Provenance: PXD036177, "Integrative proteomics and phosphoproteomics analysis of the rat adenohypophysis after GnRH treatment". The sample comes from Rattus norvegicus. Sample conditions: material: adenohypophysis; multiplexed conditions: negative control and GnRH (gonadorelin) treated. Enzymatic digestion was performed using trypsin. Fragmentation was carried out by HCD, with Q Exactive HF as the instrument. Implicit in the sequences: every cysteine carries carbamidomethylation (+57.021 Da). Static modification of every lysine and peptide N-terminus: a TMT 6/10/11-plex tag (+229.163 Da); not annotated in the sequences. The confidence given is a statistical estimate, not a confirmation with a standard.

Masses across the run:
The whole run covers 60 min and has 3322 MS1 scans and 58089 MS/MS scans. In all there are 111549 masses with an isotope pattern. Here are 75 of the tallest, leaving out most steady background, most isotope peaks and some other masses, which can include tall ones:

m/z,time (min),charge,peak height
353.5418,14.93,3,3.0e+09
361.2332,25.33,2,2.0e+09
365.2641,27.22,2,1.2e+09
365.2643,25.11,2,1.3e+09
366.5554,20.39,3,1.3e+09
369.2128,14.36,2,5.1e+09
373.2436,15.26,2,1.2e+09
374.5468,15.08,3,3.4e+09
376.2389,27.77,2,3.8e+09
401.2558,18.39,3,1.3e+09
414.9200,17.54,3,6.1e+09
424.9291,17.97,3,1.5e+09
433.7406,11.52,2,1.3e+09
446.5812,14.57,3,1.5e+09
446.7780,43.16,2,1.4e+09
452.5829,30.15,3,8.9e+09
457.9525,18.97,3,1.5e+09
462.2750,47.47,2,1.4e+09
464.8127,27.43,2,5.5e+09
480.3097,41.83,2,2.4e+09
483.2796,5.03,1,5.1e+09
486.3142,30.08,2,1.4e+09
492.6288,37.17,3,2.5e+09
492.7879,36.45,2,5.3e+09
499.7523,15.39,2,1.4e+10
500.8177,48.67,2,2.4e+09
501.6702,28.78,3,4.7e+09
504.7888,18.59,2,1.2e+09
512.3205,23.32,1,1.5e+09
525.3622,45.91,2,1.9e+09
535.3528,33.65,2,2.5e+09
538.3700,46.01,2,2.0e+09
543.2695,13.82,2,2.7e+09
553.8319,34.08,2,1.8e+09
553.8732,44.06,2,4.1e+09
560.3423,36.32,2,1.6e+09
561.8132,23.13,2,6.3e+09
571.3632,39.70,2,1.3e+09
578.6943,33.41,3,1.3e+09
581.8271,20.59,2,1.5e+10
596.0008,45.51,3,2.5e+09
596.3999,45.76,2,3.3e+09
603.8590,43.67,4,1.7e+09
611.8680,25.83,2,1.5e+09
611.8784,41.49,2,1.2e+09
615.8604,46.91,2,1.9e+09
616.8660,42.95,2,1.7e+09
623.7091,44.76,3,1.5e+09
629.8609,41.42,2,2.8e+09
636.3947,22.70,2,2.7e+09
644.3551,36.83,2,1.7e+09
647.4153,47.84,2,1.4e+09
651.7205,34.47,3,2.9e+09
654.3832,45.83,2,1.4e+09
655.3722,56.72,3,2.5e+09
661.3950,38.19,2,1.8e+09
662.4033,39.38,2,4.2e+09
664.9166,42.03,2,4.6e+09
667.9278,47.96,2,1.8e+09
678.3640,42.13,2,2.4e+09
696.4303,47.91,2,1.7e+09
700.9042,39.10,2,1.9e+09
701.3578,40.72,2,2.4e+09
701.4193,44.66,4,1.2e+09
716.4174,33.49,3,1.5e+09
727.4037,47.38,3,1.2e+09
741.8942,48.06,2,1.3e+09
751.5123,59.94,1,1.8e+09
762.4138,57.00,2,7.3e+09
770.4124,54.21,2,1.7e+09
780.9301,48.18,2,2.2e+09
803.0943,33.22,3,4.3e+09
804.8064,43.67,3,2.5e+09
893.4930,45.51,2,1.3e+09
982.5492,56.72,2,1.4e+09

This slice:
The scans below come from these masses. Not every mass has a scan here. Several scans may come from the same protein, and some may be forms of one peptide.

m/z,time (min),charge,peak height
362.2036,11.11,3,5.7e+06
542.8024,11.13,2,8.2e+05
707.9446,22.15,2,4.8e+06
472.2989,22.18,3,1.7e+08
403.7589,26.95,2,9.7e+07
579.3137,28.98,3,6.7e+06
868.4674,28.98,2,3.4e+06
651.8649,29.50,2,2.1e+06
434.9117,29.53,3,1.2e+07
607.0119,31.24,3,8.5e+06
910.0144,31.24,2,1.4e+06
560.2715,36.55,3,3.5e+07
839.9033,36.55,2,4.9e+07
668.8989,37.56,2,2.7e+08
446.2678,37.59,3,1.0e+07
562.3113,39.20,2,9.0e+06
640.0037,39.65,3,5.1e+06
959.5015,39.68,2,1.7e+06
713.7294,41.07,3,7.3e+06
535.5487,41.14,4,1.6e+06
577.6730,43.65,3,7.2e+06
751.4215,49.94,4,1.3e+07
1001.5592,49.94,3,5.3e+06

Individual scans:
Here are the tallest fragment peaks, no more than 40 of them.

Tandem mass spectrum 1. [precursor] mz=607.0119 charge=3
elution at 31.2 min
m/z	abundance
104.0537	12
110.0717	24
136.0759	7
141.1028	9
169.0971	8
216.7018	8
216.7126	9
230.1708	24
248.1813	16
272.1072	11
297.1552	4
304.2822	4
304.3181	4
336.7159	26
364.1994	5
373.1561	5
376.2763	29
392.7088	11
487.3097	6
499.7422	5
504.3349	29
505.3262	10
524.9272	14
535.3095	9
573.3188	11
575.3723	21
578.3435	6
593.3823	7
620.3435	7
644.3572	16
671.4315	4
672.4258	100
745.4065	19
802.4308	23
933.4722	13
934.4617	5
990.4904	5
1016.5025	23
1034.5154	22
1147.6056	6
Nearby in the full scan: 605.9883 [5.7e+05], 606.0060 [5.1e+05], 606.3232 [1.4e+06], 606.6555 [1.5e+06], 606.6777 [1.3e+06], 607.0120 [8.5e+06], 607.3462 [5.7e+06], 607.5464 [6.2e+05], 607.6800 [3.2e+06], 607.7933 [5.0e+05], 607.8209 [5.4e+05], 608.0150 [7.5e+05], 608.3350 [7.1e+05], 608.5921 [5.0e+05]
Fragment ions:
* 376.2763 = y1+
* 504.3349 = y2+
* 575.3723 = y3+
* 672.4258 = y4+
* 336.7159 = y4++
* 573.3188 = b3+
* 644.3572 = b4+
* 745.4065 = b5+
* 802.4308 = b6+
* 933.4722 = b7+
* 1034.5154 = b8+
* 1147.6056 = b9+
* 487.3097 = y2-NH3+
* 1016.5025 = b8-H2O+
* 141.1028 = PA-CO internal
* 169.0971 = PA internal
* 297.1552 = PAQ internal
* 104.0537 = imm(M)
* 230.1708 = whole tag
Best candidate: TNQATGMTLPAQK - near certain
Protein: RNA helicase (Rig1, A0A8I6GKW7)

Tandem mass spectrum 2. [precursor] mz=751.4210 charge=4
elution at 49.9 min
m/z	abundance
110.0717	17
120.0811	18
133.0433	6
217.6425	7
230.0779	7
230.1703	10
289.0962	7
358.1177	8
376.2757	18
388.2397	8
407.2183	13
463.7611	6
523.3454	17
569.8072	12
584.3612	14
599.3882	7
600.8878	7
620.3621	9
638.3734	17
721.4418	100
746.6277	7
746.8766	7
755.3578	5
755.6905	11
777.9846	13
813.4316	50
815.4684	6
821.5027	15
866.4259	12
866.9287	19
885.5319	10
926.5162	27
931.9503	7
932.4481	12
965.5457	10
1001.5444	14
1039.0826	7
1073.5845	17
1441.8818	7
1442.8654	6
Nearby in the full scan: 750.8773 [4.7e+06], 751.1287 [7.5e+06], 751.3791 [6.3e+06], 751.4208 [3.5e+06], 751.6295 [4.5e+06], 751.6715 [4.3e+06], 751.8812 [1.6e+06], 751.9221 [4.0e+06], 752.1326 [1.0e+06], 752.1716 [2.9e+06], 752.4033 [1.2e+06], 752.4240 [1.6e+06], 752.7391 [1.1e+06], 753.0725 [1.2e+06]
Fragment ions:
* 599.3882 = y5+
* 600.8878 = y8++
* 1441.8818 = y11+
* 721.4418 = y11++
* 777.9846 = y12++
* 821.5027 = y13++
* 885.5319 = y14++
* 965.5457 = y15++
* 1039.0826 = y16++
* 388.2397 = b2+
* 584.3612 = b4+
* 813.4316 = b6+
* 926.5162 = b7+
* 1073.5845 = b8+
* 230.0779 = ND internal
* 289.0962 = CQ internal
* 120.0811 = imm(F)
* 133.0433 = imm(C(cam))
* 230.1703 = whole tag
Best candidate: ASPVNDIFCQSLPGSPFKPLTLR - near certain
Protein: Endoplasmic reticulum lectin (Erlec1, A6JQD3)

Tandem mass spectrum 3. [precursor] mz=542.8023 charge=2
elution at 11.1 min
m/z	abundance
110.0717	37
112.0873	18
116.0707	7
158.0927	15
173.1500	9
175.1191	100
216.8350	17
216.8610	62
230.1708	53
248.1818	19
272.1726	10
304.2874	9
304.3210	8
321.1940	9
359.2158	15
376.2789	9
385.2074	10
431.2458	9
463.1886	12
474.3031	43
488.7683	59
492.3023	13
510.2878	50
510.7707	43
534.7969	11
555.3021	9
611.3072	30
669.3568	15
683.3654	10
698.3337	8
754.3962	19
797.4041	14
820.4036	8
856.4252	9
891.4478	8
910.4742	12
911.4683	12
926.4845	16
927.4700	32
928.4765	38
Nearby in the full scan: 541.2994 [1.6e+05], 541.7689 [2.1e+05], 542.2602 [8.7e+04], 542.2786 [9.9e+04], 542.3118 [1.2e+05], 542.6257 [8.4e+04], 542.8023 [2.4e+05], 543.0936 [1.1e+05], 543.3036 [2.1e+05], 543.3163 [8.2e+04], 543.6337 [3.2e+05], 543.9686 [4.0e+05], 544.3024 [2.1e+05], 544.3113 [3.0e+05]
Fragment ions:
* 175.1191 = y1+
* 474.3031 = y4+
* 359.2158 = b1+
* 611.3072 = b3+
* 698.3337 = b4+
* 797.4041 = b5+
* 910.4742 = b6+
* 158.0927 = y1-NH3+
* 110.0717 = imm(H)
* 112.0873 = imm(R-NH3)
* 230.1708 = whole tag
Best candidate: EHDSVLR - very likely
Protein: Aspartate aminotransferase, cytoplasmic (Got1, P13221)
Likely interfering peptide: GGSLPPHAQVHGSR, charge 3, m/z 543.63; its peaks: b3+ 431.2458, y5+ 555.3021, y6+ 683.3654, y7+ 754.3962

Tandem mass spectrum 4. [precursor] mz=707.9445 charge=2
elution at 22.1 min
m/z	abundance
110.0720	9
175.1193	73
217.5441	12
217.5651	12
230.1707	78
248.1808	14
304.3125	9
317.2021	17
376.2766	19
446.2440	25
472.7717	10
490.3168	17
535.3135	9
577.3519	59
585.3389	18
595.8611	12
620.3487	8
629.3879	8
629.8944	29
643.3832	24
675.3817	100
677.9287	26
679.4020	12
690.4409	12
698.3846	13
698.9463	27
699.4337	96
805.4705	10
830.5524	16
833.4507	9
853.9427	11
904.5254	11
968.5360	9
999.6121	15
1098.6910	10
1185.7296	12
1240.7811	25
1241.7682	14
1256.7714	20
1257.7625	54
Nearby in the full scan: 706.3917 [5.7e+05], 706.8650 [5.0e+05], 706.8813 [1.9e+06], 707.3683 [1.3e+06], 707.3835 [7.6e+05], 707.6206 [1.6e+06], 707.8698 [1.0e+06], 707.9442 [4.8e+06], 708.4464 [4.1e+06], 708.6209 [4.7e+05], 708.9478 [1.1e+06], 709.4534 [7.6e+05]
Fragment ions:
* 175.1193 = y1+
* 585.3389 = y5+
* 999.6121 = y7+
* 1098.6910 = y8+
* 317.2021 = b1+
* 830.5524 = b4+
* 1240.7811 = b8+
* 698.9463 = p-H2O++
* 699.4337 = p-NH3++
* 230.1707 = whole tag
Best candidate: SVGKPALER - near certain
Protein: Dipeptidyl peptidase 3 (Dpp3, O55096)

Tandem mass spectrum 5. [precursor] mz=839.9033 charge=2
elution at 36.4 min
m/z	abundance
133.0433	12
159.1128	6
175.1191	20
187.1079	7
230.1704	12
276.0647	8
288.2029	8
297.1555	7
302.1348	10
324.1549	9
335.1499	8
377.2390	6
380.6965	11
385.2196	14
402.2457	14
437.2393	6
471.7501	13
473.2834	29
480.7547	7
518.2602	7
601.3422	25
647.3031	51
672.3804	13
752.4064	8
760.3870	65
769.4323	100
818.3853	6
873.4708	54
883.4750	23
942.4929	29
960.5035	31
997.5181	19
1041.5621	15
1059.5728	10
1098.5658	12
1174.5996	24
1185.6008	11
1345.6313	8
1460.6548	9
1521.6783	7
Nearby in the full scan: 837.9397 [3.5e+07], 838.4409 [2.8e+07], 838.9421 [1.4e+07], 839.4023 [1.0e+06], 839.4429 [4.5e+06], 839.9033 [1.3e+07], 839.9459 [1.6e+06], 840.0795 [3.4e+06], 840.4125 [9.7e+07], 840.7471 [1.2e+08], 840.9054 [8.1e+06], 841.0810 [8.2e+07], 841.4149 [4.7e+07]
Fragment ions:
* 175.1191 = y1+
* 335.1499 = y2+
* 377.2390 = b1+
* 133.0433 = imm(C(cam))
* 230.1704 = whole tag
Best candidate: FSTIASSYEECR - very likely
Protein: Dipeptidyl peptidase 3 (Dpp3, O55096)
Likely interfering peptide: CQEILSVDCSTNNPAQANLR, charge 3, m/z 840.41; its peaks: y2+ 288.2029, y3+ 402.2457, y4+ 473.2834, b2+ 518.2602, y5+ 601.3422, b3+ 647.3031, y6+ 672.3804, b4+ 760.3870, y7+ 769.4323, b5+ 873.4708, y8+ 883.4750, b6+ 960.5035, y9+ 997.5181, b7+ 1059.5728, y10+ 1098.5658, b8+ 1174.5996, y11+ 1185.6008, y12+ 1345.6313, y13+ 1460.6548

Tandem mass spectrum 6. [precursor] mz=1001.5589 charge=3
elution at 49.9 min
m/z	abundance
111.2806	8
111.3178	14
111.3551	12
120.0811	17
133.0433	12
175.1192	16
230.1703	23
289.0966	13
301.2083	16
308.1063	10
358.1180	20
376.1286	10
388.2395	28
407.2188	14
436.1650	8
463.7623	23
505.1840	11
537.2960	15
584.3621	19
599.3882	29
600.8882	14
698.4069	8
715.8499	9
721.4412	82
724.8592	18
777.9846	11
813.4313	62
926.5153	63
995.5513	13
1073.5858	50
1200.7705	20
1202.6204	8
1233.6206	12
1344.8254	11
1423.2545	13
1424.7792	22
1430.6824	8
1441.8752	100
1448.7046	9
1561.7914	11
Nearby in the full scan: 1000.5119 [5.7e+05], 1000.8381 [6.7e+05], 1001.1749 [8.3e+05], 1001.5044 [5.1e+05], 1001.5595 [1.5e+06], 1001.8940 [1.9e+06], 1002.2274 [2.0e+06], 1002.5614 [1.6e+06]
Same neutral mass as scan 2, in a different charge state and at about the same time. Recurring here: that scan's b6+, b7+, b8+, y5+, y8++, y11+, y11++ and y12++.
Fragment ions:
* 175.1192 = y1+
* 599.3882 = y5+
* 1200.7705 = y8+
* 600.8882 = y8++
* 1344.8254 = y10+
* 1441.8752 = y11+
* 721.4412 = y11++
* 777.9846 = y12++
* 301.2083 = b1+
* 388.2395 = b2+
* 584.3621 = b4+
* 698.4069 = b5+
* 813.4313 = b6+
* 926.5153 = b7+
* 1073.5858 = b8+
* 1233.6206 = b9+
* 1448.7046 = b11+
* 1561.7914 = b12+
* 995.5513 = p-H2O+++
* 289.0966 = CQ internal
* 308.1063 = FC internal
* 358.1180 = CQS-H2O internal
* 376.1286 = CQS internal
* 436.1650 = FCQ internal
* 120.0811 = imm(F)
* 133.0433 = imm(C(cam))
* 230.1703 = whole tag
Best candidate: ASPVNDIFCQSLPGSPFKPLTLR - near certain
Protein: Endoplasmic reticulum lectin (Erlec1, A6JQD3)

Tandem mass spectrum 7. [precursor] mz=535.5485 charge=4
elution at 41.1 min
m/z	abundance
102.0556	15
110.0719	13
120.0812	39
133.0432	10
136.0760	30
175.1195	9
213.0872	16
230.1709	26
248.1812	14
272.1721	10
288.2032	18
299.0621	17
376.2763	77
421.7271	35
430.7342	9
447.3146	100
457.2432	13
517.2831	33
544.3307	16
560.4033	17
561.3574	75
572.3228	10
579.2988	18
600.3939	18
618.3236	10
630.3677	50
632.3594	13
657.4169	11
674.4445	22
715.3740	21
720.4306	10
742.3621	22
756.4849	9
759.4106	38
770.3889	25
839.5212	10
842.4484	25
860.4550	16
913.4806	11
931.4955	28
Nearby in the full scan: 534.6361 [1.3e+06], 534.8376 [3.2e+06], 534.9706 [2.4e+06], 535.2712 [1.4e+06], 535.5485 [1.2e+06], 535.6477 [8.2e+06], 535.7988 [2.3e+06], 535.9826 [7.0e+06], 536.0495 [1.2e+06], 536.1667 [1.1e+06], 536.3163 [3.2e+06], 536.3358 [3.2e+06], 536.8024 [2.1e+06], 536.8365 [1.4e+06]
Fragment ions:
* 376.2763 = y1+
* 447.3146 = y2+
* 560.4033 = y3+
* 715.3740 = y10-NH3++
* 102.0556 = imm(E)
* 110.0719 = imm(H)
* 136.0760 = imm(Y)
* 230.1709 = whole tag
Best candidate: VNIHEYYLGNM[Oxidation]LAK - toss-up
Protein: Endoplasmic reticulum lectin (Erlec1, A6JQD3), if the peptide is right

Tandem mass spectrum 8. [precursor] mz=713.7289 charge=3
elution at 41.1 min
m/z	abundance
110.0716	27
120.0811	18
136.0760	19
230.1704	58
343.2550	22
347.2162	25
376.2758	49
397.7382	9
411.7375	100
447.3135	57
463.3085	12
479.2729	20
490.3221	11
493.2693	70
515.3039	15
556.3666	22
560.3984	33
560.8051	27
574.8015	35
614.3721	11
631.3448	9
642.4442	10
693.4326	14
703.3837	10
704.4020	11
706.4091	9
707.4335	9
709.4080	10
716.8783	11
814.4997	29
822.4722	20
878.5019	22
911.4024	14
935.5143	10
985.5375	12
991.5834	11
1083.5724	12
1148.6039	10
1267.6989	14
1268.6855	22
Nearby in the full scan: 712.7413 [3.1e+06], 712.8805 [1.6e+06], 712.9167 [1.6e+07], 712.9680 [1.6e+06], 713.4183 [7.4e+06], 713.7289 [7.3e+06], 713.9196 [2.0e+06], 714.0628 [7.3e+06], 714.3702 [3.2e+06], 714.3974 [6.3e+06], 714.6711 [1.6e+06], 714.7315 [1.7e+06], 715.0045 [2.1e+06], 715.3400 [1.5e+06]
Fragment ions:
* 376.2758 = y1+
* 447.3135 = y2+
* 560.3984 = y3+
* 707.4335 = y4+
* 878.5019 = y6+
* 991.5834 = y7+
* 556.3666 = b3+
* 693.4326 = b4+
* 347.2162 = b4++
* 822.4722 = b5+
* 411.7375 = b5++
* 985.5375 = b6+
* 493.2693 = b6++
* 1148.6039 = b7+
* 574.8015 = b7++
* 631.3448 = b8++
* 716.8783 = b10++
* 814.4997 = y6-CH4SO+
* 110.0716 = imm(H)
* 136.0760 = imm(Y)
* 230.1704 = whole tag
Best candidate: VNIHEYYLGNM[Oxidation]LAK - near certain
Protein: Endoplasmic reticulum lectin (Erlec1, A6JQD3)

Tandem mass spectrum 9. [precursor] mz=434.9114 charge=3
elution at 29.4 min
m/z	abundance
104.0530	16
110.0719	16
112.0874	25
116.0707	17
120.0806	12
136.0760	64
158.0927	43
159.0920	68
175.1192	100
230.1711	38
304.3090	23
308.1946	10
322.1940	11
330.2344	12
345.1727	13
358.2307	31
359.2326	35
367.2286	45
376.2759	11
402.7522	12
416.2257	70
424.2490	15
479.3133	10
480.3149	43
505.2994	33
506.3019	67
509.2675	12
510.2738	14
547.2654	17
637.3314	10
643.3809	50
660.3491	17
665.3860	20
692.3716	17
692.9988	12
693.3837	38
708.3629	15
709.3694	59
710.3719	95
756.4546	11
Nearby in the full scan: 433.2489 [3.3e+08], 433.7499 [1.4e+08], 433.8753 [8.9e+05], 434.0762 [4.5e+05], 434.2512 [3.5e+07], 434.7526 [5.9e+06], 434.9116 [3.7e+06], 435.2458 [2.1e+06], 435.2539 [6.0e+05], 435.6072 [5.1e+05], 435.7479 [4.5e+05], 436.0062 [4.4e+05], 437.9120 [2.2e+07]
Fragment ions:
* 175.1192 = y1+
* 416.2257 = y4+
* 547.2654 = y5+
* 660.3491 = y6+
* 367.2286 = b1+
* 480.3149 = b2+
* 643.3809 = b3+
* 322.1940 = b3++
* 756.4546 = b4+
* 158.0927 = y1-NH3+
* 104.0530 = imm(M)
* 110.0719 = imm(H)
* 112.0874 = imm(R-NH3)
* 136.0760 = imm(Y)
* 230.1711 = whole tag
Best candidate: HIYLMPSGR - near certain
Protein: Aspartate aminotransferase, cytoplasmic (Got1, P13221)

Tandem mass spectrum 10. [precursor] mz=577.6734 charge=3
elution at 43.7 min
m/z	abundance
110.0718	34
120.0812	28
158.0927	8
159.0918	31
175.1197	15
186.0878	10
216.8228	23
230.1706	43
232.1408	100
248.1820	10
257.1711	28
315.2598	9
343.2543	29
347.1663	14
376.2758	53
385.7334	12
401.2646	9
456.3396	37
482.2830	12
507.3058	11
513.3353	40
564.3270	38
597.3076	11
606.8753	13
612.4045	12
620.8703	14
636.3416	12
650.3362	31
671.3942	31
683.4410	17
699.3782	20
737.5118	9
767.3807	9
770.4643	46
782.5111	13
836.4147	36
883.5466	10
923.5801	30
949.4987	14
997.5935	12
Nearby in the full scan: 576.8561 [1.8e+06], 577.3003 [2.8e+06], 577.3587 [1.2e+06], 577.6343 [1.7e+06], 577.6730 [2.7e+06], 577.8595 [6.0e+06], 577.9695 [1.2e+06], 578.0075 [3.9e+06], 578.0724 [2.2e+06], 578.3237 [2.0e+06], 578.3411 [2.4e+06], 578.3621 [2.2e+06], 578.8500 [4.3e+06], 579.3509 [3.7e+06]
Fragment ions:
* 376.2758 = y1+
* 513.3353 = y2+
* 257.1711 = y2++
* 612.4045 = y3+
* 683.4410 = y4+
* 782.5111 = y5+
* 650.3362 = b3+
* 836.4147 = b4+
* 949.4987 = b5+
* 110.0718 = imm(H)
* 159.0918 = imm(W)
* 230.1706 = whole tag
Best candidate: YEQWIVAVHK - near certain
Protein: RNA helicase (Rig1, A0A8I6GKW7)

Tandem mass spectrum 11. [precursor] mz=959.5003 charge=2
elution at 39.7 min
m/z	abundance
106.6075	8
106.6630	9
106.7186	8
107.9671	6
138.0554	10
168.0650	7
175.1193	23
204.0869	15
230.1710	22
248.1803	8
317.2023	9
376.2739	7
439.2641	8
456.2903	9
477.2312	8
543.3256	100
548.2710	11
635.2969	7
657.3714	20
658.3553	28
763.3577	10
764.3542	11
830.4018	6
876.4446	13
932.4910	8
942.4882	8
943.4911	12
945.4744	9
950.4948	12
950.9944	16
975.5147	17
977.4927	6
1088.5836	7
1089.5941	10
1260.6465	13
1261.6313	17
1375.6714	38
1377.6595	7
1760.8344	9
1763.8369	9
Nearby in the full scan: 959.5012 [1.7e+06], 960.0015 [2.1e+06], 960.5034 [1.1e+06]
Fragment ions:
* 175.1193 = y1+
* 456.2903 = y4+
* 543.3256 = y5+
* 658.3553 = y6+
* 830.4018 = y8+
* 943.4911 = y9+
* 317.2023 = b1+
* 477.2312 = b2+
* 548.2710 = b3+
* 635.2969 = b4+
* 763.3577 = b5+
* 876.4446 = b6+
* 975.5147 = b7+
* 1260.6465 = b10+
* 1375.6714 = b11+
* 439.2641 = y4-NH3+
* 950.4948 = p-H2O++
* 950.9944 = p-NH3++
* 230.1710 = whole tag
Best candidate: SCASQLVLGDN[Deamidated]SPALR - near certain
Protein: Aspartate aminotransferase, cytoplasmic (Got1, P13221)

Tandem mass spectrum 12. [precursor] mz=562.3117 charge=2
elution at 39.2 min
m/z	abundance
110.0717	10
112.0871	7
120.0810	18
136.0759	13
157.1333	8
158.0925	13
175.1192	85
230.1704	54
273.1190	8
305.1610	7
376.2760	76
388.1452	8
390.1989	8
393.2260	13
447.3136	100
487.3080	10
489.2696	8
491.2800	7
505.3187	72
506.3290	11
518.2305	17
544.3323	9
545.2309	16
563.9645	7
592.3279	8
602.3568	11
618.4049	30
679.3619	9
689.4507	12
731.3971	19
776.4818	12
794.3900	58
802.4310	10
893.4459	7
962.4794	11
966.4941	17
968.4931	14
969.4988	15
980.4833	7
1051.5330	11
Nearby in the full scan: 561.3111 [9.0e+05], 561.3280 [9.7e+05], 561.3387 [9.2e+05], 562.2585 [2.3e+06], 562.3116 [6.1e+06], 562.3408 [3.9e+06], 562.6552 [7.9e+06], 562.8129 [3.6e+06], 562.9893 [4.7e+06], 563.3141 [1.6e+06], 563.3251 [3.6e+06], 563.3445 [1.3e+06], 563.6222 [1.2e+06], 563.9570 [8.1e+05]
Fragment ions:
* 175.1192 = y1+
* 393.2260 = y3+
* 390.1989 = b1+
* 489.2696 = b2+
* 602.3568 = b3+
* 731.3971 = b4+
* 802.4310 = b5+
* 158.0925 = y1-NH3+
* 305.1610 = y2-NH3+
* 112.0871 = imm(R-NH3)
* 120.0810 = imm(F)
* 230.1704 = whole tag
Best candidate: CVLEAFR - near certain
Protein: RNA helicase (Rig1, A0A8I6GKW7)

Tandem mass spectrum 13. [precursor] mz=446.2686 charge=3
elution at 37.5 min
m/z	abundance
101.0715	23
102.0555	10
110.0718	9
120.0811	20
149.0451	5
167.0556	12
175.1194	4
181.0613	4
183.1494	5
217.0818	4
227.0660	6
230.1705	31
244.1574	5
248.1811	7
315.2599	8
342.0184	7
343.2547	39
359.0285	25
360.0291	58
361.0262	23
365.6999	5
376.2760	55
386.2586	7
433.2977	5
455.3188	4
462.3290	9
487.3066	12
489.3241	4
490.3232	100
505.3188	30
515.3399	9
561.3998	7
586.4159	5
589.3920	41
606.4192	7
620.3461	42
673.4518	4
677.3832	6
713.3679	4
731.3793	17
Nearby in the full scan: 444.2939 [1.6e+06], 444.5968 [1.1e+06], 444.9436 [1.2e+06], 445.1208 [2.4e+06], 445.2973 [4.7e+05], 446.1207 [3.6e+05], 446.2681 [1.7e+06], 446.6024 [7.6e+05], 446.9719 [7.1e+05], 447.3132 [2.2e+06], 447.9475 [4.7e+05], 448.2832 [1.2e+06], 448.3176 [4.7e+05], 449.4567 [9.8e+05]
Fragment ions:
* 376.2760 = y1+
* 505.3188 = y2+
* 620.3461 = y3+
* 343.2547 = b1+
* 490.3232 = b2+
* 589.3920 = b3+
* 487.3066 = y2-H2O+
* 244.1574 = y2-H2O++
* 731.3793 = y4-NH3+
* 365.6999 = y4-H2O++
* 315.2599 = a1+
* 462.3290 = a2+
* 561.3998 = a3+
* 101.0715 = imm(Q)
* 102.0555 = imm(E)
* 120.0811 = imm(F)
* 230.1705 = whole tag
Best candidate: LFVQDEK - near certain
Protein: Dipeptidyl peptidase 3 (Dpp3, O55096)

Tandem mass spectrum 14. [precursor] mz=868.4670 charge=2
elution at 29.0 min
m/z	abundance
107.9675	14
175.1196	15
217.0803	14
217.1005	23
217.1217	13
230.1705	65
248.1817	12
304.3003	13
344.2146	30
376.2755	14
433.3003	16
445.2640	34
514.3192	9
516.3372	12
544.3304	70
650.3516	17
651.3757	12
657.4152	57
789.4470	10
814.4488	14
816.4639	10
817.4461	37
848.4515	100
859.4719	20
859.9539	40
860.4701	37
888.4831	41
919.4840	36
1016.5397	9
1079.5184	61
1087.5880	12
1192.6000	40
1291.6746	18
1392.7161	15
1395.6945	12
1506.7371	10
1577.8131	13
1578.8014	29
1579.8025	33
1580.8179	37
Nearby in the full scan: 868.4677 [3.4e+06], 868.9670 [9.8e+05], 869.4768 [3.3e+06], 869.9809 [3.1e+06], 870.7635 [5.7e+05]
Fragment ions:
* 376.2755 = y1+
* 433.3003 = y2+
* 650.3516 = y4+
* 848.4515 = y6+
* 919.4840 = y7+
* 1079.5184 = y8+
* 1192.6000 = y9+
* 1291.6746 = y10+
* 1392.7161 = y11+
* 344.2146 = b1+
* 445.2640 = b2+
* 544.3304 = b3+
* 657.4152 = b4+
* 817.4461 = b5+
* 888.4831 = b6+
* 516.3372 = a3+
* 789.4470 = a5+
* 859.9539 = p-NH3++
* 230.1705 = whole tag
Best candidate: NTVICAPTGCGK - near certain
Protein: RNA helicase (Rig1, A0A8I6GKW7)

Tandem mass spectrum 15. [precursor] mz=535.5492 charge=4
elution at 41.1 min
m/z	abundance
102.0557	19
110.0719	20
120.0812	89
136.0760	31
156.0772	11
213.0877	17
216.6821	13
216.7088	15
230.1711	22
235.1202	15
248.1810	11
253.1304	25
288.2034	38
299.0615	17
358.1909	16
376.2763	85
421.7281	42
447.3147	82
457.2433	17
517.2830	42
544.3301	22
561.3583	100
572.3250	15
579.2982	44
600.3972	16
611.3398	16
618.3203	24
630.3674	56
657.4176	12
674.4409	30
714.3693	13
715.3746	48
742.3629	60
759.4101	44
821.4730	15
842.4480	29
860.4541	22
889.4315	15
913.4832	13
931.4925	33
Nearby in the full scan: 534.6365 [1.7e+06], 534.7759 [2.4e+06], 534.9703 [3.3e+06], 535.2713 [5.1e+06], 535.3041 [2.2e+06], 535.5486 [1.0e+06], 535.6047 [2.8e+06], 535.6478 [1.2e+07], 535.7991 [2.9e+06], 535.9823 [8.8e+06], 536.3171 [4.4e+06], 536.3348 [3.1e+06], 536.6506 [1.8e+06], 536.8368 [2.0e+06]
Fragment ions:
* 376.2763 = y1+
* 447.3147 = y2+
* 821.4730 = y5+
* 715.3746 = y10-NH3++
* 102.0557 = imm(E)
* 110.0719 = imm(H)
* 136.0760 = imm(Y)
* 230.1711 = whole tag
Best candidate: VNIHEYYLGNM[Oxidation]LAK - toss-up
Protein: Endoplasmic reticulum lectin (Erlec1, A6JQD3), if the peptide is right
Likely interfering peptide: YGEYFPGTGDLR, charge 3, m/z 535.27; its peaks: y2+ 288.2034, b3+ 579.2982, y6+ 618.3203, b4+ 742.3629, b5+ 889.4315

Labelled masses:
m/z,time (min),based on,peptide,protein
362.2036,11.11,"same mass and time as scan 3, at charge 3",EHDSVLR,Got1
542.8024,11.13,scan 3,EHDSVLR,Got1
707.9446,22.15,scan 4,SVGKPALER,Dpp3
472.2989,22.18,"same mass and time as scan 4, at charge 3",SVGKPALER,Dpp3
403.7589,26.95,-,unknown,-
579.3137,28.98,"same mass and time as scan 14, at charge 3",NTVICAPTGCGK,Rig1
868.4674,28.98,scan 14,NTVICAPTGCGK,Rig1
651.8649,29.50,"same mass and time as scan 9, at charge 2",HIYLMPSGR,Got1
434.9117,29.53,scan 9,HIYLMPSGR,Got1
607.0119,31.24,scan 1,TNQATGMTLPAQK,Rig1
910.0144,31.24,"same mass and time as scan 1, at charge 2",TNQATGMTLPAQK,Rig1
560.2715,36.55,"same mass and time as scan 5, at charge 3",FSTIASSYEECR,Dpp3
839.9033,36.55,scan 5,FSTIASSYEECR,Dpp3
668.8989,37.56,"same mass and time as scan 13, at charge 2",LFVQDEK,Dpp3
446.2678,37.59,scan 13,LFVQDEK,Dpp3
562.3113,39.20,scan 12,CVLEAFR,Rig1
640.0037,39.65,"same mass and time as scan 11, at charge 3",SCASQLVLGDN[Deamidated]SPALR,Got1
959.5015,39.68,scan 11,SCASQLVLGDN[Deamidated]SPALR,Got1
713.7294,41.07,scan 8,VNIHEYYLGNM[Oxidation]LAK,Erlec1
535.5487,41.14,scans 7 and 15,VNIHEYYLGNM[Oxidation]LAK (uncertain),"Erlec1, if the peptide is right"
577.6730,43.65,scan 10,YEQWIVAVHK,Rig1
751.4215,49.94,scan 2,ASPVNDIFCQSLPGSPFKPLTLR,Erlec1
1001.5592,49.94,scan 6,ASPVNDIFCQSLPGSPFKPLTLR,Erlec1

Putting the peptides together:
- Scans 1, 10, 12 and 14: 4 peptides of RNA helicase (Rig1, A0A8I6GKW7). These scans cover residues 260-271, 510-519 and 668-687 of its 926 residues.
- Scans 2, 6 and 8: 2 peptides of Endoplasmic reticulum lectin (Erlec1, A6JQD3). These scans cover residues 144-157 and 252-274 of its 482 residues. Scans 7 and 15 may belong here too.
- Scans 3, 9 and 11: 3 peptides of Aspartate aminotransferase, cytoplasmic (Got1, P13221). These scans cover residues 82-97, 277-283 and 379-387 of its 413 residues.
- Scans 4, 5 and 13: 3 peptides of Dipeptidyl peptidase 3 (Dpp3, O55096). These scans cover residues 460-466, 499-510 and 612-620 of its 738 residues.